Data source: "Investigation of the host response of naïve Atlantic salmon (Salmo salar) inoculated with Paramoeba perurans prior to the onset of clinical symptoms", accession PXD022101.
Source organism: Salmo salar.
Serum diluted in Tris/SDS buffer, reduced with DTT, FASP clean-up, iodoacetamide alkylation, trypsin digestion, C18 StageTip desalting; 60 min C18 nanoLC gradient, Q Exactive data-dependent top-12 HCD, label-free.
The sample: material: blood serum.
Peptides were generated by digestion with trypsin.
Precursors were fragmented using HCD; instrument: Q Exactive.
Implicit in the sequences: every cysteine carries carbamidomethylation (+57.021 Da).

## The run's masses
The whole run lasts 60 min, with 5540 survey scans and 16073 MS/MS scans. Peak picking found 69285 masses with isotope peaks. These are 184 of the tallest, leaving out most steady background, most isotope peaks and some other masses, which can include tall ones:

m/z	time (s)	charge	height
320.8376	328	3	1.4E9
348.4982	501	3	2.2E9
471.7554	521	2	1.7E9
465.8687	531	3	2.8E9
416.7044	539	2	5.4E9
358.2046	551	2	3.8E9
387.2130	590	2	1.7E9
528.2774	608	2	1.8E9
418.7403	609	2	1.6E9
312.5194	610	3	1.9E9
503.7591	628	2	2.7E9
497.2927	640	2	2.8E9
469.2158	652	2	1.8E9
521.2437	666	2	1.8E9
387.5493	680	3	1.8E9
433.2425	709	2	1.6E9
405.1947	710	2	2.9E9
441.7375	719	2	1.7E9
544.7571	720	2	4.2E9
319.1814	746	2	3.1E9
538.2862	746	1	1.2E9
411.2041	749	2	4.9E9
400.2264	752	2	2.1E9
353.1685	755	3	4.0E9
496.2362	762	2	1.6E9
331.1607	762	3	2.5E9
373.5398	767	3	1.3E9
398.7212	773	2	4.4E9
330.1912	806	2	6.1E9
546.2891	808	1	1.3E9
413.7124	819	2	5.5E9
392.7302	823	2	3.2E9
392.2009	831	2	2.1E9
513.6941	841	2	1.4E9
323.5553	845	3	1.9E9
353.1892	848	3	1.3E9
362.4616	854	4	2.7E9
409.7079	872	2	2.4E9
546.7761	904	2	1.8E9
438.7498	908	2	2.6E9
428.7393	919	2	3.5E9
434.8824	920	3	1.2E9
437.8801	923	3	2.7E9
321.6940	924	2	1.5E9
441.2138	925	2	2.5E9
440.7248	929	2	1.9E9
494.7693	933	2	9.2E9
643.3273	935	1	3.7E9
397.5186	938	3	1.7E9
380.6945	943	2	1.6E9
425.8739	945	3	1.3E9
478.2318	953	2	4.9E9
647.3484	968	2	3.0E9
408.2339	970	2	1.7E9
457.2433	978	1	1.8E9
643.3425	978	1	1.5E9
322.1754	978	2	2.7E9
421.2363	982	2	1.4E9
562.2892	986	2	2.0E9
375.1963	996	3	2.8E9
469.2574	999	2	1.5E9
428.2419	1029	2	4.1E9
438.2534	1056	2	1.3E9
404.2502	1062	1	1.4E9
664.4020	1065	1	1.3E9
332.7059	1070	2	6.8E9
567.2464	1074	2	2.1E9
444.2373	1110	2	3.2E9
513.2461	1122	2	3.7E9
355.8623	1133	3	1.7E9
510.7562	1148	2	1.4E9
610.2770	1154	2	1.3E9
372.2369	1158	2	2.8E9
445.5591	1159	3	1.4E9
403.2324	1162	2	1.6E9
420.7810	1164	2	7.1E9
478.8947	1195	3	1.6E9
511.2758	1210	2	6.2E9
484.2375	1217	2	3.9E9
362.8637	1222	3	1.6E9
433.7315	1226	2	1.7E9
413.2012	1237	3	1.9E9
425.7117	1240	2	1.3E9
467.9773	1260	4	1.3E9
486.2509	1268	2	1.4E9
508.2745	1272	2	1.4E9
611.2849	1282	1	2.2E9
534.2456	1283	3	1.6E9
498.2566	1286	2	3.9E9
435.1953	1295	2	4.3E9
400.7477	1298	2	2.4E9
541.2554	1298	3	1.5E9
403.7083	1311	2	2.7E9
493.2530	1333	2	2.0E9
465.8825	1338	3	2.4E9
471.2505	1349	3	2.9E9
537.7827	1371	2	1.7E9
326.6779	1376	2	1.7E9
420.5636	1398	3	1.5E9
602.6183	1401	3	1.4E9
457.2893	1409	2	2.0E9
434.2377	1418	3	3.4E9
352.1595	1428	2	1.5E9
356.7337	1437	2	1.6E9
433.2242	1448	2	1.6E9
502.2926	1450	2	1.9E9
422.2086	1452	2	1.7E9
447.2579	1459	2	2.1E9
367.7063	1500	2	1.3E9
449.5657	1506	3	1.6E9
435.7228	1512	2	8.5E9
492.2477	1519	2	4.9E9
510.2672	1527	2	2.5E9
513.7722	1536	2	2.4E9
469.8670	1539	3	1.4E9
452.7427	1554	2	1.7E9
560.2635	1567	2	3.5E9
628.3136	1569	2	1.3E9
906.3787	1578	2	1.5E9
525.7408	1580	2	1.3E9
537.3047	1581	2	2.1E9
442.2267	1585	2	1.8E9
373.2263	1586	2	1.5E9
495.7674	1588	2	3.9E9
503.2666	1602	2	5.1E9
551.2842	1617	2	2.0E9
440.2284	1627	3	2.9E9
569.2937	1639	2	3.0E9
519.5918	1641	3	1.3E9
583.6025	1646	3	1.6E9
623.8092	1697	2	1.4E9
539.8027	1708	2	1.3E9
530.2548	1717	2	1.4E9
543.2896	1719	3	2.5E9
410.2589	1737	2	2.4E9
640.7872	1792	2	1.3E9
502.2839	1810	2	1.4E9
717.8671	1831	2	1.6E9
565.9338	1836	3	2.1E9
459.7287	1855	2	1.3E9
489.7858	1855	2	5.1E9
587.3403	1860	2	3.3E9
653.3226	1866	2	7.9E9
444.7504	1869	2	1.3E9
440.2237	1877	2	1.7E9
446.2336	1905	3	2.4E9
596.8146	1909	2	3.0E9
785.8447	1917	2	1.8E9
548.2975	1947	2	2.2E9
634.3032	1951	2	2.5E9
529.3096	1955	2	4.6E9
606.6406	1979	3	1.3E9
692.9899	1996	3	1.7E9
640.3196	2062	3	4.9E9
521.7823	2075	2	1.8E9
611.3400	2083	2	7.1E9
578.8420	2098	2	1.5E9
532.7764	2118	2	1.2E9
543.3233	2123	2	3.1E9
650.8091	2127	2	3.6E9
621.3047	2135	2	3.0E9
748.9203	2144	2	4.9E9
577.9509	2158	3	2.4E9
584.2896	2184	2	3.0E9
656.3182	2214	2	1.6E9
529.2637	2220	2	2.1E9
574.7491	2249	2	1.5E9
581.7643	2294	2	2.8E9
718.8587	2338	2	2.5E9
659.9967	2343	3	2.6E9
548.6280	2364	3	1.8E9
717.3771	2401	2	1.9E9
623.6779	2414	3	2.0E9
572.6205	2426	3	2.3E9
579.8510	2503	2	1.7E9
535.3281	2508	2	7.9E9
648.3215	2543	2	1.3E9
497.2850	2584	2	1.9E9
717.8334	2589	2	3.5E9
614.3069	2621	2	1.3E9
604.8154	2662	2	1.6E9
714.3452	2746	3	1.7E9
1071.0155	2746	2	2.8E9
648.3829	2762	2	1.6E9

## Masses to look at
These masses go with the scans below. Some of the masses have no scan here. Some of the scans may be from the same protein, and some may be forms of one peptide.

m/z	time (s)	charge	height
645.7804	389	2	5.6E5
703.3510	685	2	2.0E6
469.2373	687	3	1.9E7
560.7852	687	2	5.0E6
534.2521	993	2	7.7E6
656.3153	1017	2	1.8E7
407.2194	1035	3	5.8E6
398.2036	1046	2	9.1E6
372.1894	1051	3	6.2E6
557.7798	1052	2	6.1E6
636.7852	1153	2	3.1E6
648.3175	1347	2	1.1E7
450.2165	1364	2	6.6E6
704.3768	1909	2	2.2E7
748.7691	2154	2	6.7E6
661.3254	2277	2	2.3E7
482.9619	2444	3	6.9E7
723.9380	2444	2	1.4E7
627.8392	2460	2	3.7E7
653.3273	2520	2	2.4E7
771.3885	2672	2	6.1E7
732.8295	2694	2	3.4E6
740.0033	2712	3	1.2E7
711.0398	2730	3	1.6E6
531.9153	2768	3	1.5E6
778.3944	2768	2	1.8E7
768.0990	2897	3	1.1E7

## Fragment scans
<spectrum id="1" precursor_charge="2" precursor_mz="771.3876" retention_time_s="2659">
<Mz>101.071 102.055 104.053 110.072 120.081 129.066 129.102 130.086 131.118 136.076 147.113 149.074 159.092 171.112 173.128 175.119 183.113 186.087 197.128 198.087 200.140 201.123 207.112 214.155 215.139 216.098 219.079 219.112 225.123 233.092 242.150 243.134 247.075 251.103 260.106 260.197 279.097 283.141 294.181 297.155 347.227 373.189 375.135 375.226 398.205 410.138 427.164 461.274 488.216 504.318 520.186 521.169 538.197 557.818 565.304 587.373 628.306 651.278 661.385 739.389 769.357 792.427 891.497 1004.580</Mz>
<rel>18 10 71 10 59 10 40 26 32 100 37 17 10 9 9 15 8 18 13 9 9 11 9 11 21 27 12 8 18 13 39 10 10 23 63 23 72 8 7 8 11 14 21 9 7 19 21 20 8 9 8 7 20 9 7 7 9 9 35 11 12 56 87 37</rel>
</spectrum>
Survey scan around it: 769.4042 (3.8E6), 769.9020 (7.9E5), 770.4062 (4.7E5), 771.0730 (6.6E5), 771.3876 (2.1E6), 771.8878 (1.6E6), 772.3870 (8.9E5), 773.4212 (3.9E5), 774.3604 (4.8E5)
Sequences that fit:
* YDMQIVMSLNTVK: 0.99
Protein: Apolipoprotein B-100 (LOC106571178, A0A1S3M854)
Peak assignments:
* 101.071 = immonium Q
* 104.053 = immonium M
* 129.102 = y(1)-H2O
* 130.086 = y(1)-NH3
* 136.076 = immonium Y
* 147.113 = y(1)
* 173.128 = internal SL-CO
* 183.113 = internal SL-H2O
* 198.087 = internal NT-H2O
* 201.123 = internal SL
* 214.155 = internal QI-CO
* 216.098 = internal NT
* 219.079 = internal MS
* 242.150 = internal QI
* 247.075 = internal DM
* 251.103 = a(2)
* 260.106 = internal MQ
* 279.097 = b(2)
* 347.227 = y(3)
* 373.189 = internal MQI
* 375.135 = internal DMQ
* 410.138 = b(3)
* 461.274 = y(4)
* 488.216 = internal DMQI
* 520.186 = b(4)-H2O
* 521.169 = b(4)-NH3
* 538.197 = b(4)
* 557.818 = y(10)-H2O^2+
* 651.278 = b(5)
* 661.385 = y(6)
* 792.427 = y(7)
* 891.497 = y(8)
* 1004.580 = y(9)

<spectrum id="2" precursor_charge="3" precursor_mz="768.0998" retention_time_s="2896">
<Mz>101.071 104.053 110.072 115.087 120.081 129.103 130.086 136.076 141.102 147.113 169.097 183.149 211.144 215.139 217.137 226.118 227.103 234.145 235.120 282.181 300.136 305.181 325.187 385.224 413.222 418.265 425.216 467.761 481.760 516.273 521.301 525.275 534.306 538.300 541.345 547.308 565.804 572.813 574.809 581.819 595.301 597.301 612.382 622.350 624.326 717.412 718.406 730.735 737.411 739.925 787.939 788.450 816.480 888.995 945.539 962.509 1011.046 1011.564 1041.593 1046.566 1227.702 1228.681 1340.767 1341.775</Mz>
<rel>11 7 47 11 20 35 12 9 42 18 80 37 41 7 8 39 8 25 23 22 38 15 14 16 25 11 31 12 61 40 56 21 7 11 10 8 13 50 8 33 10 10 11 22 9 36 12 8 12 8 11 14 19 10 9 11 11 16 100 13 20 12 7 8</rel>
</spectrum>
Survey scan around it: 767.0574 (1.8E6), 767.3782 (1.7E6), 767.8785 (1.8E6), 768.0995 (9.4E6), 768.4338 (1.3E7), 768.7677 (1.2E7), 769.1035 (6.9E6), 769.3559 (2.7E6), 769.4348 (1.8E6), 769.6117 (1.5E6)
Sequences that fit:
* IPAMLTTPHLSVPQVGLELASK: 0.99
Protein: Apolipoprotein B-100 (LOC106571178, A0A1S3M854)
Peak assignments:
* 101.071 = immonium Q
* 104.053 = immonium M
* 110.072 = immonium H
* 129.103 = y(1)-H2O
* 130.086 = y(1)-NH3
* 141.102 = internal PA-CO
* 147.113 = y(1)
* 169.097 = internal PA
* 183.149 = a(2)
* 211.144 = b(2)
* 215.139 = internal LT
* 226.118 = internal PQ
* 234.145 = y(2)
* 235.120 = internal PH
* 282.181 = b(3)
* 300.136 = internal PAM
* 305.181 = y(3)
* 325.187 = internal VPQ
* 385.224 = a(4)
* 413.222 = b(4)
* 418.265 = y(4)
* 481.760 = b(9)^2+
* 521.301 = y(10)^2+
* 534.306 = internal PHLSV
* 538.300 = b(10)^2+
* 547.308 = y(5)
* 572.813 = b(11)-H2O^2+
* 581.819 = b(11)^2+
* 622.350 = b(12)-H2O^2+
* 717.412 = y(7)
* 787.939 = y(15)^2+
* 816.480 = y(8)
* 888.995 = y(17)^2+
* 945.539 = y(18)^2+
* 962.509 = b(9)
* 1011.046 = y(19)^2+
* 1041.593 = y(10)
* 1046.566 = y(20)^2+
* 1227.702 = y(12)
* 1340.767 = y(13)
* 1341.775 = y(13) isotope

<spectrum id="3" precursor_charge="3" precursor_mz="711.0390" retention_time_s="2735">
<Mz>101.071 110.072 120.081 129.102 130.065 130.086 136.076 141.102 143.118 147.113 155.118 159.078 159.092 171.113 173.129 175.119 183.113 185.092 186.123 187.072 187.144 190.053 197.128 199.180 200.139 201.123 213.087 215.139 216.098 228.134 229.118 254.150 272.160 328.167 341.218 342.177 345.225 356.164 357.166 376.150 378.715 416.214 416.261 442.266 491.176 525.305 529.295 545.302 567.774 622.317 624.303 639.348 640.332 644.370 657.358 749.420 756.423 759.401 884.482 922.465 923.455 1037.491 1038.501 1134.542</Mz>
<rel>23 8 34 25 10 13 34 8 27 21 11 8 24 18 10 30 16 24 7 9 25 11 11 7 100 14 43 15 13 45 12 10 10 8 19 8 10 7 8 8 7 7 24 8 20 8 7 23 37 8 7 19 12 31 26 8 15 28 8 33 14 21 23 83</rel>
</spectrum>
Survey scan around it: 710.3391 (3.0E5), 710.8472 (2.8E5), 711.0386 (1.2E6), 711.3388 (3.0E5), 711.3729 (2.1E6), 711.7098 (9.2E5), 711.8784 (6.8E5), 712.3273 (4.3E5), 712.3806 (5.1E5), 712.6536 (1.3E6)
Sequences that fit:
* NILTTNVQIPDYDVEAGIR: 0.99
Protein: Apolipoprotein B-100 (LOC106571178, A0A1S3M854)
Peak assignments:
* 101.071 = immonium Q
* 136.076 = immonium Y
* 143.118 = internal GI-CO
* 171.113 = internal GI
* 175.119 = y(1)
* 185.092 = internal PD-CO
* 187.144 = internal LT-CO
* 197.128 = internal LT-H2O
* 200.139 = a(2)
* 201.123 = internal VE-CO
* 213.087 = internal PD
* 215.139 = internal LT
* 216.098 = internal TN
* 228.134 = b(2)
* 229.118 = internal VE
* 341.218 = b(3)
* 342.177 = internal NVQ
* 345.225 = y(3)
* 376.150 = internal PDY
* 416.214 = internal TTNV
* 416.261 = y(4)
* 442.266 = b(4)
* 491.176 = internal PDYD
* 525.305 = b(5)-H2O
* 545.302 = y(5)
* 567.774 = y(10)^2+
* 639.348 = b(6)-H2O
* 640.332 = b(6)-NH3
* 644.370 = y(6)
* 657.358 = b(6)
* 756.423 = b(7)
* 759.401 = y(7)
* 884.482 = b(8)
* 922.465 = y(8)
* 1037.491 = y(9)
* 1038.501 = y(9) isotope
* 1134.542 = y(10)

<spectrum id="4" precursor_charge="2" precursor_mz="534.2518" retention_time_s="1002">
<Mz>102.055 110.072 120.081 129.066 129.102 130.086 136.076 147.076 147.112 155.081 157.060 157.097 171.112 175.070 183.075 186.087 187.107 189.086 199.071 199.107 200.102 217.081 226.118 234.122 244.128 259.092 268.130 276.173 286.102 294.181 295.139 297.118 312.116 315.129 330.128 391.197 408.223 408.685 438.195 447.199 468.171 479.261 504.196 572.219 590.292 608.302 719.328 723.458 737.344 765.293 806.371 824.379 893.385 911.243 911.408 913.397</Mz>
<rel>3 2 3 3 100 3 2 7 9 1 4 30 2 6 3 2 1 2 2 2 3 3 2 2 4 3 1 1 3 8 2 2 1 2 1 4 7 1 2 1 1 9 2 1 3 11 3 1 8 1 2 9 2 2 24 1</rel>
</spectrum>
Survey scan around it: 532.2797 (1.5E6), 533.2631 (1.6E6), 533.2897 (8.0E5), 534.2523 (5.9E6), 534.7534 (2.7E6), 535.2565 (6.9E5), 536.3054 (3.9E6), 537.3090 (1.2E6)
Sequences that fit:
* GVSSEEANFK: 0.99
Protein: Apolipoprotein B-100 (LOC106571178, A0A1S3M854)
Peak assignments:
* 102.055 = immonium E
* 120.081 = immonium F
* 129.102 = a(2)
* 130.086 = y(1)-NH3
* 147.076 = internal SS-CO
* 147.112 = y(1)
* 157.060 = internal SS-H2O
* 157.097 = b(2)
* 175.070 = internal SS
* 186.087 = internal AN
* 187.107 = internal VS
* 189.086 = internal SE-CO
* 199.071 = internal SE-H2O
* 217.081 = internal SE
* 226.118 = b(3)-H2O
* 244.128 = b(3)
* 259.092 = internal EE
* 294.181 = y(2)
* 297.118 = internal EAN-H2O
* 312.116 = internal EEA-H2O
* 315.129 = internal EAN
* 330.128 = internal EEA
* 391.197 = y(3)-NH3
* 408.223 = y(3)
* 447.199 = y(8)-H2O^2+
* 479.261 = y(4)
* 590.292 = y(5)-H2O
* 608.302 = y(5)
* 719.328 = y(6)-H2O
* 737.344 = y(6)
* 806.371 = y(7)-H2O
* 824.379 = y(7)
* 911.408 = y(8)

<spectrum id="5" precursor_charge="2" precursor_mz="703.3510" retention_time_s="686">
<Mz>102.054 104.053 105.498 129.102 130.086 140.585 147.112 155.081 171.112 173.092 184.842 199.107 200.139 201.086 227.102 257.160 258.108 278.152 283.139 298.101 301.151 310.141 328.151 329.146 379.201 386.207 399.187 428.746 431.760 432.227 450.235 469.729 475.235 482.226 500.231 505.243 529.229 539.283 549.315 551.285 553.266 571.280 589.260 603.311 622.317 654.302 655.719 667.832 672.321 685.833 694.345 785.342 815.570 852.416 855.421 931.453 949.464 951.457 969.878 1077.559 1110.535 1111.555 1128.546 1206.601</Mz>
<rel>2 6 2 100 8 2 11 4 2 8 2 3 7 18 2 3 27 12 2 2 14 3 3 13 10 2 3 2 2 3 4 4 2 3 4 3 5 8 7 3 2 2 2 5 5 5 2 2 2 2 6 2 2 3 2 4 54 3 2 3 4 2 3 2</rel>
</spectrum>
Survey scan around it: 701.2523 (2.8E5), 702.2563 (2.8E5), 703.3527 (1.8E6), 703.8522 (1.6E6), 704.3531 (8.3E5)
Sequences that fit:
* AEGAKPTEATATMK: 0.99
Protein: Apolipoprotein B-100 (LOC106571178, A0A1S3M854)
Peak assignments:
* 102.054 = immonium E
* 104.053 = immonium M
* 129.102 = y(1)-H2O
* 130.086 = y(1)-NH3
* 147.112 = y(1)
* 171.112 = internal PT-CO
* 173.092 = a(2)
* 199.107 = internal PT
* 200.139 = internal AK
* 201.086 = b(2)
* 257.160 = internal GAK
* 258.108 = b(3)
* 278.152 = y(2)
* 301.151 = a(4)
* 310.141 = internal PTE-H2O
* 328.151 = internal PTE
* 329.146 = b(4)
* 379.201 = y(3)
* 399.187 = internal PTEA
* 432.227 = y(4)-H2O
* 450.235 = y(4)
* 469.729 = b(10)-H2O^2+
* 475.235 = y(9)^2+
* 500.231 = internal PTEAT
* 539.283 = y(10)^2+
* 551.285 = y(5)
* 603.311 = y(12)^2+
* 622.317 = y(6)
* 667.832 = y(13)^2+
* 694.345 = p-H2O^2+
* 852.416 = y(8)
* 855.421 = b(9)
* 931.453 = y(9)-H2O
* 949.464 = y(9)
* 1077.559 = y(10)
* 1110.535 = b(12)-H2O
* 1128.546 = b(12)

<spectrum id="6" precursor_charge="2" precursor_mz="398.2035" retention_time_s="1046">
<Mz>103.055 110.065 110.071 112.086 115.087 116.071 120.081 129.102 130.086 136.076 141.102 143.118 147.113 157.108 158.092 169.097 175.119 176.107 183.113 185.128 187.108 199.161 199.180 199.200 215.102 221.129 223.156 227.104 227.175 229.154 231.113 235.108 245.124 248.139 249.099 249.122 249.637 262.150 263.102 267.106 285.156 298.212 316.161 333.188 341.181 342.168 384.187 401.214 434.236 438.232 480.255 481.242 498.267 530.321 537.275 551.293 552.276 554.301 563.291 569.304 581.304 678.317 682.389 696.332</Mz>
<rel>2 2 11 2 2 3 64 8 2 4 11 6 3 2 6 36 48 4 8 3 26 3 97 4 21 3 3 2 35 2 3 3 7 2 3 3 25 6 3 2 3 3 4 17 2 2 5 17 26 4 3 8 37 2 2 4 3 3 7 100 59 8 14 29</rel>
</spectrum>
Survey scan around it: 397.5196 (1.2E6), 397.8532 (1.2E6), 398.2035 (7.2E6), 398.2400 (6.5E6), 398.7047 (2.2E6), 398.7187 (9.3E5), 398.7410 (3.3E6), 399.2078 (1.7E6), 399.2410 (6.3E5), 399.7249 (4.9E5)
Sequences that fit:
* VDFTASR: 0.99
Protein: Apolipoprotein B-100 (LOC106571178, A0A1S3M854)
Peak assignments:
* 112.086 = immonium R-NH3
* 120.081 = immonium F
* 157.108 = y(1)-H2O
* 158.092 = y(1)-NH3
* 175.119 = y(1)
* 187.108 = a(2)
* 215.102 = b(2)
* 245.124 = y(2)-NH3
* 262.150 = y(2)
* 316.161 = y(3)-NH3
* 333.188 = y(3)
* 434.236 = y(4)
* 563.291 = y(5)-H2O
* 581.304 = y(5)
* 678.317 = y(6)-H2O
* 696.332 = y(6)

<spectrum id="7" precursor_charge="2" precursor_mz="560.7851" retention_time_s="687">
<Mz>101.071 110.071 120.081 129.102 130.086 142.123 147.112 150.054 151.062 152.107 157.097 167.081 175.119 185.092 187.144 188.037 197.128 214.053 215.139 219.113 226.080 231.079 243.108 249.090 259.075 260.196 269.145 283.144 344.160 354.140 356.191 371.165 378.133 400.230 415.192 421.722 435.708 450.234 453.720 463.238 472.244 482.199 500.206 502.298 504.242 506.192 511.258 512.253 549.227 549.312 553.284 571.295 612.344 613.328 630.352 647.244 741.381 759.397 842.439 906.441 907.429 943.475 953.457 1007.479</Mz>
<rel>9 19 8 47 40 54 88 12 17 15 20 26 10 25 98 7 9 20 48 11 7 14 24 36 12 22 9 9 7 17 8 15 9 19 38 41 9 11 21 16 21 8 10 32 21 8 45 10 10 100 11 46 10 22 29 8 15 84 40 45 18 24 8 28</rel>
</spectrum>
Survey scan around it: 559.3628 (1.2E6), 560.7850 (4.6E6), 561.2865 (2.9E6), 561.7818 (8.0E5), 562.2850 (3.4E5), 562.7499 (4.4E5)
Sequences that fit:
* ITM[+15.9949]EQNQIK: 0.99
Protein: Apolipoprotein B-100 (LOC106571178, A0A1S3M854)
Peak assignments:
* 101.071 = immonium Q
* 129.102 = y(1)-H2O
* 130.086 = y(1)-NH3
* 147.112 = y(1)
* 187.144 = a(2)
* 197.128 = b(2)-H2O
* 215.139 = b(2)
* 260.196 = y(2)
* 344.160 = b(3)-H2O
* 356.191 = internal NQI
* 371.165 = internal QNQ
* 378.133 = internal TM[+15.9949]E
* 421.722 = y(7)-CH4SO^2+
* 453.720 = y(7)^2+
* 472.244 = y(8)-CH4SO^2+
* 500.206 = internal EQNQ
* 502.298 = y(4)
* 504.242 = y(8)^2+
* 506.192 = internal TM[+15.9949]EQ
* 613.328 = y(5)-NH3
* 630.352 = y(5)
* 741.381 = y(6)-H2O
* 759.397 = y(6)
* 842.439 = y(7)-CH4SO
* 906.441 = y(7)
* 1007.479 = y(8)

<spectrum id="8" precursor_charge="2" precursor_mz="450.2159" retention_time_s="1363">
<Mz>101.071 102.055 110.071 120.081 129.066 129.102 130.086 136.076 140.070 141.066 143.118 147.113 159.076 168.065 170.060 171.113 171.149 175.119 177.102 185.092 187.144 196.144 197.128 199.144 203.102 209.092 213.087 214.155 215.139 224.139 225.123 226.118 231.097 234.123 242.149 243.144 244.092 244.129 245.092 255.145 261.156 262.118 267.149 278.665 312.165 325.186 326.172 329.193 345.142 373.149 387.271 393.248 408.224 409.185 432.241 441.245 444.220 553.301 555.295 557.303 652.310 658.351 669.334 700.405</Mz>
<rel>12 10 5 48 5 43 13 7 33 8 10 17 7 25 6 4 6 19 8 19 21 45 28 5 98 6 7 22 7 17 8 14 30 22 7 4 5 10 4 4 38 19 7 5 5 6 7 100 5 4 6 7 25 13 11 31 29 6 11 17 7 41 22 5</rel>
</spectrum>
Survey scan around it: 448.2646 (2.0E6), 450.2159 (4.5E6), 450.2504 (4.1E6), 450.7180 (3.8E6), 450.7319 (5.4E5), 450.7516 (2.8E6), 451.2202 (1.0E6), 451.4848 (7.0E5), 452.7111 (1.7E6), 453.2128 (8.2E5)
Sequences that fit:
* TENFFNK: 0.99
Protein: Apolipoprotein B-100 (LOC106571178, A0A1S3M854)
Peak assignments:
* 102.055 = immonium E
* 120.081 = immonium F
* 129.102 = y(1)-H2O
* 130.086 = y(1)-NH3
* 147.113 = y(1)
* 203.102 = a(2)
* 213.087 = b(2)-H2O
* 231.097 = b(2)
* 243.144 = y(2)-H2O
* 244.129 = y(2)-NH3
* 261.156 = y(2)
* 345.142 = b(3)
* 408.224 = y(3)
* 409.185 = internal NFF
* 555.295 = y(4)
* 652.310 = y(5)-NH3
* 669.334 = y(5)
Another precursor seems to contribute: QLTLDGPR [z=2] - y(1) 175.119, b(2) 242.149, y(3) 329.193, y(4) 444.220, y(5) 557.303, y(6) 658.351

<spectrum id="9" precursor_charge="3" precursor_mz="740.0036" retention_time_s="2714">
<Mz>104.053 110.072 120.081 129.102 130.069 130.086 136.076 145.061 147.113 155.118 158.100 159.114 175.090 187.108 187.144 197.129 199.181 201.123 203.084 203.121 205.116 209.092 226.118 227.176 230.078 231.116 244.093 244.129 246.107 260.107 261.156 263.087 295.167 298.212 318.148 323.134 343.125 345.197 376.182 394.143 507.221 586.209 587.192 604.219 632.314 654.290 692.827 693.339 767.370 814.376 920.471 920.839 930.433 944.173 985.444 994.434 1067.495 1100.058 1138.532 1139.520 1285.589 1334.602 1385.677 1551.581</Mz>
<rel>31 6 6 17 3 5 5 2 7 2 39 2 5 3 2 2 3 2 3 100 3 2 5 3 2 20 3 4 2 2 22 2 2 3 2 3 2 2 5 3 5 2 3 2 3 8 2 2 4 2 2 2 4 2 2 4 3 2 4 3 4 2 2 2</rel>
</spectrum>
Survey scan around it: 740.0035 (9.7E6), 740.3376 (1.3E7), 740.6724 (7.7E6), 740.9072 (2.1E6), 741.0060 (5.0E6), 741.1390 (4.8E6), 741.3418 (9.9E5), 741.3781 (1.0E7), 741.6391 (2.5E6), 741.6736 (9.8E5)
Sequences that fit:
* MVSGTDNEVFAHYIFMDNK: 0.99
Protein: Apolipoprotein B-100 (LOC106571178, A0A1S3M854)
Peak assignments:
* 104.053 = immonium M
* 110.072 = immonium H
* 120.081 = immonium F
* 129.102 = y(1)-H2O
* 130.086 = y(1)-NH3
* 136.076 = immonium Y
* 145.061 = internal SG
* 147.113 = y(1)
* 187.108 = internal VS
* 203.121 = a(2)
* 230.078 = internal DN
* 231.116 = b(2)
* 244.093 = internal NE
* 244.129 = y(2)-NH3
* 246.107 = internal SGT
* 261.156 = y(2)
* 318.148 = b(3)
* 376.182 = y(3)
* 394.143 = internal FMD
* 507.221 = y(4)
* 654.290 = y(5)
* 692.827 = y(11)^2+
* 767.370 = y(6)
* 814.376 = y(13)^2+
* 930.433 = y(7)
* 985.444 = y(17)-H2O^2+
* 994.434 = y(17)^2+
* 1067.495 = y(8)
* 1138.532 = y(9)
* 1285.589 = y(10)

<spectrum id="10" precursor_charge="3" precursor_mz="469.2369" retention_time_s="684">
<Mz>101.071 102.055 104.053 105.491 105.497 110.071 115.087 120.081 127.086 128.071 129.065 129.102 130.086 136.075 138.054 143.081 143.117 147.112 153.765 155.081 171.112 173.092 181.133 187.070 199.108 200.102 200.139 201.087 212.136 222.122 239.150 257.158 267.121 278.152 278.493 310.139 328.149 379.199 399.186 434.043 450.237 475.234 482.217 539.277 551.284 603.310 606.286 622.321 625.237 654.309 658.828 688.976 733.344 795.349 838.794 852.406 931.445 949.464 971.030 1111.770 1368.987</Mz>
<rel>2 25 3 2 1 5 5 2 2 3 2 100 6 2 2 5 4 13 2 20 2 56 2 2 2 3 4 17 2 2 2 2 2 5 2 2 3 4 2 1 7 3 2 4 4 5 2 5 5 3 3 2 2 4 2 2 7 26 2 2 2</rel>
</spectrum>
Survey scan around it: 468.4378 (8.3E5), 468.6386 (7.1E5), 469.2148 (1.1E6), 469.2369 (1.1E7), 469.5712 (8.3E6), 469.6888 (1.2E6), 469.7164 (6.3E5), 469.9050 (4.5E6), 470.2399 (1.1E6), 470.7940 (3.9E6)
Same neutral mass as scan 5, in a different charge state and at about the same time. Shared peaks include scan 5's y(4), y(5), y(6), y(8), y(9), y(9)^2+, y(10)^2+ and y(12)^2+.
Sequences that fit:
* AEGAKPTEATATMK: 0.99
Protein: Apolipoprotein B-100 (LOC106571178, A0A1S3M854)
Peak assignments:
* 101.071 = internal GA-CO
* 102.055 = immonium E
* 104.053 = immonium M
* 129.065 = internal GA
* 129.102 = y(1)-H2O
* 130.086 = y(1)-NH3
* 147.112 = y(1)
* 171.112 = internal PT-CO
* 173.092 = a(2)
* 187.070 = internal EG
* 199.108 = internal PT
* 200.139 = internal AK
* 201.087 = b(2)
* 257.158 = internal GAK
* 278.152 = y(2)
* 310.139 = internal PTE-H2O
* 328.149 = internal PTE
* 379.199 = y(3)
* 399.186 = internal PTEA
* 450.237 = y(4)
* 475.234 = y(9)^2+
* 539.277 = y(10)^2+
* 551.284 = y(5)
* 603.310 = y(12)^2+
* 622.321 = y(6)
* 658.828 = y(13)-H2O^2+
* 852.406 = y(8)
* 931.445 = y(9)-H2O
* 949.464 = y(9)

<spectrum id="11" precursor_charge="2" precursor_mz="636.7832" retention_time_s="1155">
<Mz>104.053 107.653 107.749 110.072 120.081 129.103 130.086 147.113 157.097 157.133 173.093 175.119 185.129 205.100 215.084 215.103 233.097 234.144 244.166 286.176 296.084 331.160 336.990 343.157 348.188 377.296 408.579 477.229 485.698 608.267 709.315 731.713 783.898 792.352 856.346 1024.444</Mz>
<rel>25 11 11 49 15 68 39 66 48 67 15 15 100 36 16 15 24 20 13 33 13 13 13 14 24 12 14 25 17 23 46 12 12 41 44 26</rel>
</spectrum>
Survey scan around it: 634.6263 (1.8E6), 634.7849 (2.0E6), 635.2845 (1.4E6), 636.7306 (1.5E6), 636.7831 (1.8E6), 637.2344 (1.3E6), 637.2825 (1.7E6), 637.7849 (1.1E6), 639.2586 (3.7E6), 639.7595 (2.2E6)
Sequences that fit:
* IATMM[+15.9949]TMENSK: 0.95
Protein: Apolipoprotein B-100 (LOC106571178, A0A1S3M854)
Peak assignments:
* 104.053 = immonium M
* 129.103 = y(1)-H2O
* 130.086 = y(1)-NH3
* 147.113 = y(1)
* 157.133 = a(2)
* 173.093 = internal AT
* 185.129 = b(2)
* 205.100 = internal TM-CO
* 215.084 = internal TM-H2O
* 233.097 = internal TM
* 234.144 = y(2)
* 286.176 = b(3)
* 331.160 = y(3)-NH3
* 348.188 = y(3)
* 477.229 = y(4)
* 608.267 = y(5)
* 709.315 = y(6)
* 792.352 = y(7)-CH4SO
* 856.346 = y(7)
* 1024.444 = y(9)-CH4SO

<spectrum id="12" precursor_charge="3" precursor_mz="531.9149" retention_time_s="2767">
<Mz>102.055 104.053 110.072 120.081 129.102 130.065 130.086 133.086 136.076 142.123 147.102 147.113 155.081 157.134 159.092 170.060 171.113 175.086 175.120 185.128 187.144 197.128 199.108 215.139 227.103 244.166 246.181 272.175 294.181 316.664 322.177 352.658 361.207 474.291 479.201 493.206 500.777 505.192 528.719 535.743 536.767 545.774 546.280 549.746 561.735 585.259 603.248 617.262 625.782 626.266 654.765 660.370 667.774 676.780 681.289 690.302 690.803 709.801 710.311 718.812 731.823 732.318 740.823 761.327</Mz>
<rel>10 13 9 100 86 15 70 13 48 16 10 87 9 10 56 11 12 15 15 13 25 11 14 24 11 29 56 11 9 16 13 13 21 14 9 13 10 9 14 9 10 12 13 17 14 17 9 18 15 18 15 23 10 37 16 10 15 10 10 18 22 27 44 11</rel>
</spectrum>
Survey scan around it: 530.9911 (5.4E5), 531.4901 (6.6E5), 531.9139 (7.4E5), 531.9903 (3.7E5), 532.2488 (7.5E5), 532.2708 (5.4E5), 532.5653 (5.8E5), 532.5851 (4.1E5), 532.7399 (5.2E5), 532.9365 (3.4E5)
Sequences that fit:
* ITEINFVNEAMFK plus a calcium ion in place of two protons (+37.947 Da), site not determined: 0.40
* none of these: 0.60
Protein: Apolipoprotein B-100 (LOC106571178, A0A1S3M854), if the peptide is right
Peak assignments:
* 102.055 = immonium E
* 104.053 = immonium M
* 120.081 = immonium F
* 129.102 = y(1)-H2O
* 130.086 = y(1)-NH3
* 147.113 = y(1)
* 187.144 = a(2)
* 197.128 = b(2)-H2O
* 215.139 = b(2)
* 294.181 = y(2)
* 617.262 = y(10)-NH3^2+
* 625.782 = y(10)^2+
* 690.302 = y(11)^2+
* 690.803 = y(11)^2+ isotope
* 731.823 = y(12)-H2O^2+
* 732.318 = y(12)-NH3^2+
* 740.823 = y(12)^2+

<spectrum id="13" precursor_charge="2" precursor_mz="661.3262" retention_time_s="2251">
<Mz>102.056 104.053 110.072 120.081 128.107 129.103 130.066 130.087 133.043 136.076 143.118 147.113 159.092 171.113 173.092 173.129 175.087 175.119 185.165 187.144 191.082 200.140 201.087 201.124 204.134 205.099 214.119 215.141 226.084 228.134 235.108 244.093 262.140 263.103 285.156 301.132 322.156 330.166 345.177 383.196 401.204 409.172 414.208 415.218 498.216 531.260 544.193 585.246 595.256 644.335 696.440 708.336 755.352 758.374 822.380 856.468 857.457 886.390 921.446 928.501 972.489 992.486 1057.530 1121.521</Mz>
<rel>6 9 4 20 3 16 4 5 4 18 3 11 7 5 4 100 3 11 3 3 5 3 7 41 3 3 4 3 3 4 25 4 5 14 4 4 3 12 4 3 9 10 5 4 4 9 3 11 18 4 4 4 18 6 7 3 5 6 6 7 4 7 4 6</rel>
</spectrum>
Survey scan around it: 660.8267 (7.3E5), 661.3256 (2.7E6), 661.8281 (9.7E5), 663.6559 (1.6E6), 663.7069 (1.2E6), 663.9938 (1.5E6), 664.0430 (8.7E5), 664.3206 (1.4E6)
Sequences that fit:
* SLEAVNIWM[+15.9949]DK: 0.99
Protein: Apolipoprotein B-100 (LOC106571178, A0A1S3M854)
Peak assignments:
* 102.056 = immonium E
* 104.053 = immonium M
* 129.103 = y(1)-H2O
* 130.087 = y(1)-NH3
* 143.118 = internal AV-CO
* 147.113 = y(1)
* 159.092 = immonium W
* 171.113 = internal AV
* 173.092 = internal EA-CO
* 173.129 = a(2)
* 200.140 = internal NI-CO
* 201.087 = internal EA
* 201.124 = b(2)
* 214.119 = internal VN
* 228.134 = internal NI
* 262.140 = y(2)
* 285.156 = internal AVN
* 330.166 = b(3)
* 345.177 = y(3)-CH4SO
* 383.196 = b(4)-H2O
* 401.204 = b(4)
* 409.172 = y(3)
* 595.256 = y(4)
* 708.336 = y(5)
* 822.380 = y(6)
* 857.457 = y(7)-CH4SO
* 921.446 = y(7)
* 992.486 = y(8)
* 1057.530 = y(9)-CH4SO
* 1121.521 = y(9)

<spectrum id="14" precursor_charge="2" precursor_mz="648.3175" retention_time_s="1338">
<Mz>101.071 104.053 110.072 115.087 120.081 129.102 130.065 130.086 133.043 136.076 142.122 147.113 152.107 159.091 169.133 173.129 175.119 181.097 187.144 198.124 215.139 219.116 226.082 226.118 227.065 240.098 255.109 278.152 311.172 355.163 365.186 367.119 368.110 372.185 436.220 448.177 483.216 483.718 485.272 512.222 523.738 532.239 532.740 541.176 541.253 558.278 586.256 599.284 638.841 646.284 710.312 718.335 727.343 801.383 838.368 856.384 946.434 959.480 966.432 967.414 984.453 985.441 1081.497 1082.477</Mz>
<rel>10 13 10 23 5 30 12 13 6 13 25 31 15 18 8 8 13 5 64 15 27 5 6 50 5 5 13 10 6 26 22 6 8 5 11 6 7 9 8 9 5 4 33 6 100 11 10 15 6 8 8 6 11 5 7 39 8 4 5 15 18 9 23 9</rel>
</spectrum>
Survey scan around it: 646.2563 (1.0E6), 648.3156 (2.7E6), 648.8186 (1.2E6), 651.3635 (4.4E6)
Sequences that fit:
* LTPQEQYASMK: 0.99
Protein: Apolipoprotein B-100 (LOC106571178, A0A1S3M854)
Peak assignments:
* 101.071 = immonium Q
* 104.053 = immonium M
* 129.102 = y(1)-H2O
* 130.086 = y(1)-NH3
* 136.076 = immonium Y
* 147.113 = y(1)
* 187.144 = a(2)
* 198.124 = internal PQ-CO
* 215.139 = b(2)
* 226.118 = internal PQ
* 278.152 = y(2)
* 355.163 = internal PQE
* 365.186 = y(3)
* 436.220 = y(4)
* 483.216 = internal PQEQ
* 483.718 = y(8)-H2O^2+
* 532.239 = y(9)-H2O^2+
* 532.740 = y(9)-NH3^2+
* 541.253 = y(9)^2+
* 599.284 = y(5)
* 646.284 = internal PQEQY
* 710.312 = y(6)-NH3
* 727.343 = y(6)
* 838.368 = y(7)-H2O
* 856.384 = y(7)
* 966.432 = y(8)-H2O
* 967.414 = y(8)-NH3
* 984.453 = y(8)
* 1081.497 = y(9)

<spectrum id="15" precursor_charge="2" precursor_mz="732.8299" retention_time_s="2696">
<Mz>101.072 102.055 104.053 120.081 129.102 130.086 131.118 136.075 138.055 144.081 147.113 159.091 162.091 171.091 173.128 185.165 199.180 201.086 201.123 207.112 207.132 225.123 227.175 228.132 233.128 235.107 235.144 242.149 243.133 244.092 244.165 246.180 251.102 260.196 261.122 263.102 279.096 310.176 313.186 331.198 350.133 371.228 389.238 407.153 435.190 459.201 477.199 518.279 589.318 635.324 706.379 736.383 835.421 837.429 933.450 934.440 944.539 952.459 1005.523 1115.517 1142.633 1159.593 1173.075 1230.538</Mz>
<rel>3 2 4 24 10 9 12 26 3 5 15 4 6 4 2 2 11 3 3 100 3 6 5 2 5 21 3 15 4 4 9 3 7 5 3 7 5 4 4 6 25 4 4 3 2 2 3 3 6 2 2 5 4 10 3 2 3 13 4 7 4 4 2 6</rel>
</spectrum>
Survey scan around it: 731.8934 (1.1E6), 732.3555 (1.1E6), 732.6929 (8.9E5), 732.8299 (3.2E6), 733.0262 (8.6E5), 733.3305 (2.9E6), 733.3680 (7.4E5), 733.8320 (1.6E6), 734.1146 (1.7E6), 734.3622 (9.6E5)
Sequences that fit:
* SFDYDTFAEELK: 0.99
Protein: Apolipoprotein B-100 (LOC106571178, A0A1S3M854)
Peak assignments:
* 102.055 = immonium E
* 120.081 = immonium F
* 129.102 = y(1)-H2O
* 130.086 = y(1)-NH3
* 136.075 = immonium Y
* 147.113 = y(1)
* 201.086 = internal AE
* 207.112 = a(2)
* 225.123 = internal EL-H2O
* 235.107 = b(2)
* 243.133 = internal EL
* 251.102 = internal DY-CO
* 260.196 = y(2)
* 263.102 = internal FD
* 279.096 = internal DY
* 350.133 = b(3)
* 371.228 = y(3)-H2O
* 389.238 = y(3)
* 477.199 = internal FAEE
* 518.279 = y(4)
* 589.318 = y(5)
* 736.383 = y(6)
* 837.429 = y(7)
* 934.440 = y(8)-H2O
* 952.459 = y(8)
* 1115.517 = y(9)
* 1230.538 = y(10)
Another precursor seems to contribute: LQAM[+15.9949]GLEDLFSPK [z=2] - b(2) 242.149, y(2) 244.165, b(3) 313.186, y(3) 331.198, y(7) 835.421, y(9) 1005.523

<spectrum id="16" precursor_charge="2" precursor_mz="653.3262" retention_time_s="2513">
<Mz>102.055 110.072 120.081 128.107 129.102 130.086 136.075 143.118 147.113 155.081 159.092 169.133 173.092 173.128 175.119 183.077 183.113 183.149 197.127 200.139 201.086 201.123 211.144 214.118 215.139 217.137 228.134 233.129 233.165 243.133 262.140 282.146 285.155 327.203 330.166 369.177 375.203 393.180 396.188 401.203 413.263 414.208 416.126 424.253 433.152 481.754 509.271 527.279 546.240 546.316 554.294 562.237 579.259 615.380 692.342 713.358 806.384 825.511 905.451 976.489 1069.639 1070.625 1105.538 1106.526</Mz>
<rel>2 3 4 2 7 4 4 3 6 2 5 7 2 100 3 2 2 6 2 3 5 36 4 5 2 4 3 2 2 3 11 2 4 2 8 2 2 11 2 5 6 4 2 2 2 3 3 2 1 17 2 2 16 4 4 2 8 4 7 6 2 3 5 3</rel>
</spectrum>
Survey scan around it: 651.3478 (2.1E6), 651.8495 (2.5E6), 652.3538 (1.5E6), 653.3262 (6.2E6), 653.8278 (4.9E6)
Compared with scan 13, this peptide measures about 16.00 Da lighter. Recurring here: that scan's b(2), b(3), b(4), y(1) and y(2). Shifted by that mass: that scan's y(3) to 393.180, y(4) to 579.259, y(5) to 692.342, y(6) to 806.384, y(7) to 905.451.
Sequences that fit:
* SLEAVNIWMDK: 0.99
Protein: Apolipoprotein B-100 (LOC106571178, A0A1S3M854)
Peak assignments:
* 102.055 = immonium E
* 129.102 = y(1)-H2O
* 130.086 = y(1)-NH3
* 147.113 = y(1)
* 159.092 = immonium W
* 173.092 = internal EA-CO
* 173.128 = a(2)
* 183.077 = internal EA-H2O
* 183.113 = b(2)-H2O
* 200.139 = internal NI-CO
* 201.086 = internal EA
* 201.123 = b(2)
* 214.118 = internal VN
* 215.139 = internal LE-CO
* 228.134 = internal NI
* 243.133 = internal LE
* 262.140 = y(2)
* 285.155 = internal AVN
* 327.203 = internal VNI
* 330.166 = b(3)
* 393.180 = y(3)
* 401.203 = b(4)
* 433.152 = internal WMD
* 546.240 = internal IWMD
* 562.237 = y(4)-NH3
* 579.259 = y(4)
* 692.342 = y(5)
* 806.384 = y(6)
* 905.451 = y(7)
* 976.489 = y(8)
* 1105.538 = y(9)

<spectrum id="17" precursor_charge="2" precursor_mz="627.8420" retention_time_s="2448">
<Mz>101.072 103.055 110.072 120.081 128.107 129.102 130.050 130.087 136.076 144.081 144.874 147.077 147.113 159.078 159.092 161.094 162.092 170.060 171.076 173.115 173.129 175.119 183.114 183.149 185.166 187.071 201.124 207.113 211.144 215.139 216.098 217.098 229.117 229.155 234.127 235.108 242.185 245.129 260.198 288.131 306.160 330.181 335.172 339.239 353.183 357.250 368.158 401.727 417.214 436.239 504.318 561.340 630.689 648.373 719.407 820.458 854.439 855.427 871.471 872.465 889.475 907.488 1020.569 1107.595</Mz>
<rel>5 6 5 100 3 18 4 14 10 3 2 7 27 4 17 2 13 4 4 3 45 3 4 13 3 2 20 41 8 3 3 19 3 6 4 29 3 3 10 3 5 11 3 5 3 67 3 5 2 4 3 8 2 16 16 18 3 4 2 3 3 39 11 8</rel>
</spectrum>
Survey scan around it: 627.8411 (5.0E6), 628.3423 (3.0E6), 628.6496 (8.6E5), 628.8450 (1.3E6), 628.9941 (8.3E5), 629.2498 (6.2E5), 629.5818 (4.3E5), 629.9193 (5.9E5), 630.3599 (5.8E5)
Sequences that fit:
* FSLSTASGFPLK: 0.99
Protein: Apolipoprotein B-100 (LOC106571178, A0A1S3M854)
Peak assignments:
* 120.081 = immonium F
* 129.102 = y(1)-H2O
* 130.087 = y(1)-NH3
* 147.113 = y(1)
* 159.078 = internal AS
* 173.129 = internal SL-CO
* 183.114 = internal SL-H2O
* 183.149 = internal PL-CO
* 201.124 = internal SL
* 207.113 = a(2)
* 211.144 = internal PL
* 216.098 = internal ASG
* 217.098 = b(2)-H2O
* 235.108 = b(2)
* 242.185 = y(2)-H2O
* 245.129 = internal FP
* 260.198 = y(2)
* 330.181 = b(3)-H2O
* 339.239 = y(3)-H2O
* 357.250 = y(3)
* 401.727 = y(8)-H2O^2+
* 417.214 = b(4)-H2O
* 504.318 = y(4)
* 561.340 = y(5)
* 648.373 = y(6)
* 719.407 = y(7)
* 820.458 = y(8)
* 889.475 = y(9)-H2O
* 907.488 = y(9)
* 1020.569 = y(10)
* 1107.595 = y(11)

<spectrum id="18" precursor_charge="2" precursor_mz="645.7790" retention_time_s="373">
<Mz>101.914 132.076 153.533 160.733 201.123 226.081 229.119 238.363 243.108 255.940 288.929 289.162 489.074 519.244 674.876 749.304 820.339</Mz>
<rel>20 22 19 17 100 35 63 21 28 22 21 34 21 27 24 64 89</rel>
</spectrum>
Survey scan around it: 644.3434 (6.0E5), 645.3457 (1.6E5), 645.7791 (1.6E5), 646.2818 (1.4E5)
Sequences that fit:
* VENQADDTENR: 0.99
Protein: Apolipoprotein B-100 (LOC106571178, A0A1S3M854)
Peak assignments:
* 201.123 = a(2)
* 229.119 = b(2)
* 243.108 = internal NQ
* 289.162 = y(2)
* 519.244 = y(4)
* 749.304 = y(6)
* 820.339 = y(7)

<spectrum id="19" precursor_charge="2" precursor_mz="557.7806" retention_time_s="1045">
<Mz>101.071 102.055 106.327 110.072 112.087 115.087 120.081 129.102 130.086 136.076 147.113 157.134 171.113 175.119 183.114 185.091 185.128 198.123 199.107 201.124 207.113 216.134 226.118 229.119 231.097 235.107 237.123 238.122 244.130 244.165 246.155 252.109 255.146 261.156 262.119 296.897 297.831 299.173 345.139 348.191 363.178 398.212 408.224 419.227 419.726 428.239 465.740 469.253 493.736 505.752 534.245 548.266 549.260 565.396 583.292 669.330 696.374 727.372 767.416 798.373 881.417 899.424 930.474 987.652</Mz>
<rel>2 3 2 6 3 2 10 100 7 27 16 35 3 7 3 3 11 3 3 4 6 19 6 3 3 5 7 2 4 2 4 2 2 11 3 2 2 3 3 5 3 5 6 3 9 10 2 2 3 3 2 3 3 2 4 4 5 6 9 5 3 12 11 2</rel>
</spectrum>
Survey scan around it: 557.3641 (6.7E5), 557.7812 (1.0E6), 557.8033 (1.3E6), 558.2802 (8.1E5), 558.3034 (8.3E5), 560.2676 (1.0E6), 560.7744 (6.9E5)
Relative to scan 8, this peptide measures about 215.13 Da heavier. Shared peaks include that scan's y(1), y(2), y(3) and y(5).
Sequences that fit:
* SKTENFFNK: 0.99
Protein: Apolipoprotein B-100 (LOC106571178, A0A1S3M854)
Peak assignments:
* 102.055 = immonium E
* 120.081 = immonium F
* 129.102 = y(1)-H2O
* 130.086 = y(1)-NH3
* 147.113 = y(1)
* 198.123 = b(2)-H2O
* 199.107 = b(2)-NH3
* 216.134 = b(2)
* 244.130 = y(2)-NH3
* 261.156 = y(2)
* 299.173 = b(3)-H2O
* 345.139 = internal TEN
* 408.224 = y(3)
* 505.752 = y(8)-NH3^2+
* 669.330 = y(5)
* 798.373 = y(6)
* 881.417 = y(7)-H2O
* 899.424 = y(7)
Another precursor seems to contribute: AIYALNAHNK [z=2] - b(2) 185.128, b(3) 348.191, y(3) 398.212, b(4) 419.227, y(4) 469.253, y(5) 583.292, y(6) 696.374, y(7) 767.416, y(8) 930.474

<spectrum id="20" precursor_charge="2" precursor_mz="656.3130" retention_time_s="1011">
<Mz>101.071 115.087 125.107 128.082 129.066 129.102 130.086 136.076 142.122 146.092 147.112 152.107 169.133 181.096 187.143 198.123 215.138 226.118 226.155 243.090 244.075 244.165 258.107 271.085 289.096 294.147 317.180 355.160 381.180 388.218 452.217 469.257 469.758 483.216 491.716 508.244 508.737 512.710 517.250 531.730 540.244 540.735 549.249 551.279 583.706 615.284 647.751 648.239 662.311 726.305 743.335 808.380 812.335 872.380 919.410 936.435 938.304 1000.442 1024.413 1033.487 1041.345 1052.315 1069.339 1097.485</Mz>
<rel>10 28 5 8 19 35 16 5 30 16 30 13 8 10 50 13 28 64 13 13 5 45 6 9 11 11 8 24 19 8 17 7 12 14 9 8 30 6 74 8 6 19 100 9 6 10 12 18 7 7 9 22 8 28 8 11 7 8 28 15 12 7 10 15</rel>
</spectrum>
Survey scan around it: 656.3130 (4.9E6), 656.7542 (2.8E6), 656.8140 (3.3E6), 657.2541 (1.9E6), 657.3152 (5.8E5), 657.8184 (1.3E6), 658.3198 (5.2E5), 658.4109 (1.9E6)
Against scan 14, the neutral mass is about 15.99 Da heavier. Recurring here: that scan's b(2) and y(1). Moved by the same mass: that scan's y(2) to 294.147, y(3) to 381.180, y(4) to 452.217, y(5) to 615.284, y(6) to 743.335.
Sequences that fit:
* LTPQEQYASM[+15.9949]K: 0.99
Protein: Apolipoprotein B-100 (LOC106571178, A0A1S3M854)
Peak assignments:
* 101.071 = immonium Q
* 129.102 = y(1)-H2O
* 130.086 = y(1)-NH3
* 136.076 = immonium Y
* 147.112 = y(1)
* 187.143 = a(2)
* 215.138 = b(2)
* 294.147 = y(2)
* 317.180 = y(3)-CH4SO
* 355.160 = internal PQE
* 381.180 = y(3)
* 388.218 = y(4)-CH4SO
* 452.217 = y(4)
* 483.216 = internal PQEQ
* 491.716 = y(8)-H2O^2+
* 517.250 = y(9)-CH4SO^2+
* 540.244 = y(9)-H2O^2+
* 540.735 = y(9)-NH3^2+
* 549.249 = y(9)^2+
* 551.279 = b(5)-H2O
* 615.284 = y(5)
* 726.305 = y(6)-NH3
* 743.335 = y(6)
* 808.380 = y(7)-CH4SO
* 872.380 = y(7)
* 936.435 = y(8)-CH4SO
* 1000.442 = y(8)
* 1033.487 = y(9)-CH4SO
* 1097.485 = y(9)

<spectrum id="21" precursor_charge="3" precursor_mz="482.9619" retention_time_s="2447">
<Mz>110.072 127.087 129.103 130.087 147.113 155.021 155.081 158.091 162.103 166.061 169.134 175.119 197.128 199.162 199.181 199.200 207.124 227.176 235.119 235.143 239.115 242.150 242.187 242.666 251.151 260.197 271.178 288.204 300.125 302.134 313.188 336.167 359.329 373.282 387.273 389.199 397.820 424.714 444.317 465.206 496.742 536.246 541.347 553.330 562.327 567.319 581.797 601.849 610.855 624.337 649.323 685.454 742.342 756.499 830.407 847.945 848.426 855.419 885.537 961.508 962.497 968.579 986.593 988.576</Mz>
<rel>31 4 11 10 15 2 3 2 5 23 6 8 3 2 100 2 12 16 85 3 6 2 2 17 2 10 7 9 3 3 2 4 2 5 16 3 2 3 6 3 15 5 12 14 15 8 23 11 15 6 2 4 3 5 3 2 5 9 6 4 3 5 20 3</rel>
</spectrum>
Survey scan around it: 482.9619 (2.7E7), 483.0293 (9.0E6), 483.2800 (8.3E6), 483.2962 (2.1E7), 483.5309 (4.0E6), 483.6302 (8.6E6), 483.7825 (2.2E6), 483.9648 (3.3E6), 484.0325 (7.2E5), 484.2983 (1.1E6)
Sequences that fit:
* LIPHTEALQALLK: 0.99
Protein: Apolipoprotein B-100 (LOC106571178, A0A1S3M854)
Peak assignments:
* 110.072 = immonium H
* 129.103 = y(1)-H2O
* 130.087 = y(1)-NH3
* 147.113 = y(1)
* 199.181 = a(2)
* 207.124 = internal PH-CO
* 227.176 = b(2)
* 235.119 = internal PH
* 239.115 = internal HT
* 242.150 = internal LQ
* 242.187 = y(2)-H2O
* 260.197 = y(2)
* 302.134 = internal TEA
* 313.188 = internal ALQ
* 336.167 = internal PHT
* 373.282 = y(3)
* 444.317 = y(4)
* 465.206 = internal PHTE
* 536.246 = internal PHTEA
* 553.330 = y(10)-H2O^2+
* 562.327 = b(5)
* 601.849 = y(11)-H2O^2+
* 610.855 = y(11)^2+
* 685.454 = y(6)
* 756.499 = y(7)
* 885.537 = y(8)
* 968.579 = y(9)-H2O
* 986.593 = y(9)

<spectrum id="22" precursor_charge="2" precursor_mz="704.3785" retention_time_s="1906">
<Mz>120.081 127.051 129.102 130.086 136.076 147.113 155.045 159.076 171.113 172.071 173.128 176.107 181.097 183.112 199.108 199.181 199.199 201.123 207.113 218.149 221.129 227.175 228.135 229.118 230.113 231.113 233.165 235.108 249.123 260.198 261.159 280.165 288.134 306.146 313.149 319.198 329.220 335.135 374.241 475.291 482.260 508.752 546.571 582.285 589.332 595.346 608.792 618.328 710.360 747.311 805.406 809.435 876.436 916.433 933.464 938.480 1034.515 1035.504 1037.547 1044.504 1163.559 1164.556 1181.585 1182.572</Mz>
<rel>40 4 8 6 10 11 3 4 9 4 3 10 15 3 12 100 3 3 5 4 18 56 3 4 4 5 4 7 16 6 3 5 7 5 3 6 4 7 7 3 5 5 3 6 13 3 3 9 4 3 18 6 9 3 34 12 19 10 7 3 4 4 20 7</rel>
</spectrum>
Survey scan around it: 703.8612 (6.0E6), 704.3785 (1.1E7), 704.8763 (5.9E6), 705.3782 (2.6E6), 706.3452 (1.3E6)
Sequences that fit:
* LIFTGATDTNNLK: 0.99
Protein: Apolipoprotein B-100 (LOC106571178, A0A1S3M854)
Peak assignments:
* 120.081 = immonium F
* 129.102 = y(1)-H2O
* 130.086 = y(1)-NH3
* 147.113 = y(1)
* 159.076 = internal TG
* 199.181 = a(2)
* 221.129 = internal FT-CO
* 227.175 = b(2)
* 228.135 = internal NL
* 230.113 = internal TGA
* 231.113 = internal FT-H2O
* 233.165 = internal IF-CO
* 249.123 = internal FT
* 260.198 = y(2)
* 261.159 = internal IF
* 288.134 = internal FTG-H2O
* 306.146 = internal FTG
* 374.241 = b(3)
* 475.291 = b(4)
* 508.752 = y(10)-H2O^2+
* 582.285 = y(11)-H2O^2+
* 589.332 = y(5)
* 805.406 = y(7)
* 876.436 = y(8)
* 916.433 = y(9)-NH3
* 933.464 = y(9)
* 1034.515 = b(10)
* 1163.559 = y(11)-H2O
* 1164.556 = y(11)-NH3
* 1181.585 = y(11)
Another precursor seems to contribute: GNPTVEVDLYTAK [z=2] - b(2) 172.071, y(2) 218.149, y(3) 319.198, y(4) 482.260, y(5) 595.346, y(7) 809.435, y(8) 938.480, y(9) 1037.547

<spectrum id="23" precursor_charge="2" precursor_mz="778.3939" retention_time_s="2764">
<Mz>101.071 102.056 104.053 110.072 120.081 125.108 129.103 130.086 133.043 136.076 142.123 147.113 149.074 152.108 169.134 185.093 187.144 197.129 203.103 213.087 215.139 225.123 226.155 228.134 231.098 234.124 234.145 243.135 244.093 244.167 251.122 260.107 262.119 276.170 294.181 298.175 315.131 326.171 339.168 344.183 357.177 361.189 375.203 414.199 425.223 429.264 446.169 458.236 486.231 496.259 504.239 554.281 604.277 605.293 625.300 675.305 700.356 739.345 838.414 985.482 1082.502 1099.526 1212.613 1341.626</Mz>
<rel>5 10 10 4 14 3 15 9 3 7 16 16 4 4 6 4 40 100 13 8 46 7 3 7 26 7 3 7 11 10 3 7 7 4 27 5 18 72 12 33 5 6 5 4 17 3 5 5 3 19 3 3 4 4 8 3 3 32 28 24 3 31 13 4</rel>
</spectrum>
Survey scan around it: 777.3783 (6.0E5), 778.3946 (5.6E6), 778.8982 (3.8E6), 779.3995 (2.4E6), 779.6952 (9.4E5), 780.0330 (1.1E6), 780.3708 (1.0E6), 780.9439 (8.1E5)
Sequences that fit:
* ITEINFVNEAMFK: 0.99
Protein: Apolipoprotein B-100 (LOC106571178, A0A1S3M854)
Peak assignments:
* 102.056 = immonium E
* 104.053 = immonium M
* 120.081 = immonium F
* 129.103 = y(1)-H2O
* 130.086 = y(1)-NH3
* 147.113 = y(1)
* 187.144 = a(2)
* 197.129 = b(2)-H2O
* 203.103 = internal TE-CO
* 213.087 = internal TE-H2O
* 215.139 = b(2)
* 225.123 = internal EI-H2O
* 228.134 = internal IN
* 231.098 = internal TE
* 234.124 = internal NF-CO
* 243.135 = internal EI
* 244.093 = internal NE
* 262.119 = internal NF
* 276.170 = y(2)-H2O
* 294.181 = y(2)
* 315.131 = internal NEA
* 326.171 = b(3)-H2O
* 339.168 = internal EIN-H2O
* 344.183 = b(3)
* 357.177 = internal EIN
* 361.189 = internal NFV
* 375.203 = internal INF
* 414.199 = internal VNEA
* 425.223 = y(3)
* 446.169 = internal NEAM
* 496.259 = y(4)
* 554.281 = b(5)-NH3
* 625.300 = y(5)
* 739.345 = y(6)
* 838.414 = y(7)
* 985.482 = y(8)
* 1082.502 = y(9)-NH3
* 1099.526 = y(9)
* 1212.613 = y(10)

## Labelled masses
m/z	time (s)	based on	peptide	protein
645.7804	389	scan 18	VENQADDTENR	Apolipoprotein B-100 (A0A1S3M854)
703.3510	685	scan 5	AEGAKPTEATATMK	Apolipoprotein B-100 (A0A1S3M854)
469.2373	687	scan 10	AEGAKPTEATATMK	Apolipoprotein B-100 (A0A1S3M854)
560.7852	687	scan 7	ITM[+15.9949]EQNQIK	Apolipoprotein B-100 (A0A1S3M854)
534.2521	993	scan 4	GVSSEEANFK	Apolipoprotein B-100 (A0A1S3M854)
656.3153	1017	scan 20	LTPQEQYASM[+15.9949]K	Apolipoprotein B-100 (A0A1S3M854)
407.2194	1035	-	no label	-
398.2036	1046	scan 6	VDFTASR	Apolipoprotein B-100 (A0A1S3M854)
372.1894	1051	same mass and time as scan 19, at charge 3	SKTENFFNK	Apolipoprotein B-100 (A0A1S3M854)
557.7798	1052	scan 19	SKTENFFNK	Apolipoprotein B-100 (A0A1S3M854)
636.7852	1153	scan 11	IATMM[+15.9949]TMENSK	Apolipoprotein B-100 (A0A1S3M854)
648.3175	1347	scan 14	LTPQEQYASMK	Apolipoprotein B-100 (A0A1S3M854)
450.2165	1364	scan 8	TENFFNK	Apolipoprotein B-100 (A0A1S3M854)
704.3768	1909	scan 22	LIFTGATDTNNLK	Apolipoprotein B-100 (A0A1S3M854)
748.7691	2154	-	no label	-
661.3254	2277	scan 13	SLEAVNIWM[+15.9949]DK	Apolipoprotein B-100 (A0A1S3M854)
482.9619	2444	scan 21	LIPHTEALQALLK	Apolipoprotein B-100 (A0A1S3M854)
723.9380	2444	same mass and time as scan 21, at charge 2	LIPHTEALQALLK	Apolipoprotein B-100 (A0A1S3M854)
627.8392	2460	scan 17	FSLSTASGFPLK	Apolipoprotein B-100 (A0A1S3M854)
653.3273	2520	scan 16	SLEAVNIWMDK	Apolipoprotein B-100 (A0A1S3M854)
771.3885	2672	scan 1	YDMQIVMSLNTVK	Apolipoprotein B-100 (A0A1S3M854)
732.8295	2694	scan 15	SFDYDTFAEELK	Apolipoprotein B-100 (A0A1S3M854)
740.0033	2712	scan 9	MVSGTDNEVFAHYIFMDNK	Apolipoprotein B-100 (A0A1S3M854)
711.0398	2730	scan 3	NILTTNVQIPDYDVEAGIR	Apolipoprotein B-100 (A0A1S3M854)
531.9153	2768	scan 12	ITEINFVNEAMFK with a calcium ion in place of two protons (+37.947 Da) (unlocalised) (only a guess)	Apolipoprotein B-100 (A0A1S3M854), if the peptide is right
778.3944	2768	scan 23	ITEINFVNEAMFK	Apolipoprotein B-100 (A0A1S3M854)
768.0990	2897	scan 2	IPAMLTTPHLSVPQVGLELASK	Apolipoprotein B-100 (A0A1S3M854)

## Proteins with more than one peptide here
- Scans 1, 2, 3, 4, 5, 6, 7, 8, 9, 10, 11, 13, 14, 15, 16, 17, 18, 19, 20, 21, 22 and 23: 19 peptides of Apolipoprotein B-100 (LOC106571178, A0A1S3M854). These scans cover residues 815-845, 911-919, 1038-1051, 1057-1075, 1182-1194, 1219-1229, 1291-1312, 1568-1574, 1581-1591, 1749-1757, 1784-1796, 1810-1819, 1954-1964, 2043-2053, 2234-2245 and 2446-2471 of its 3313 residues. Scan 12 may belong here too.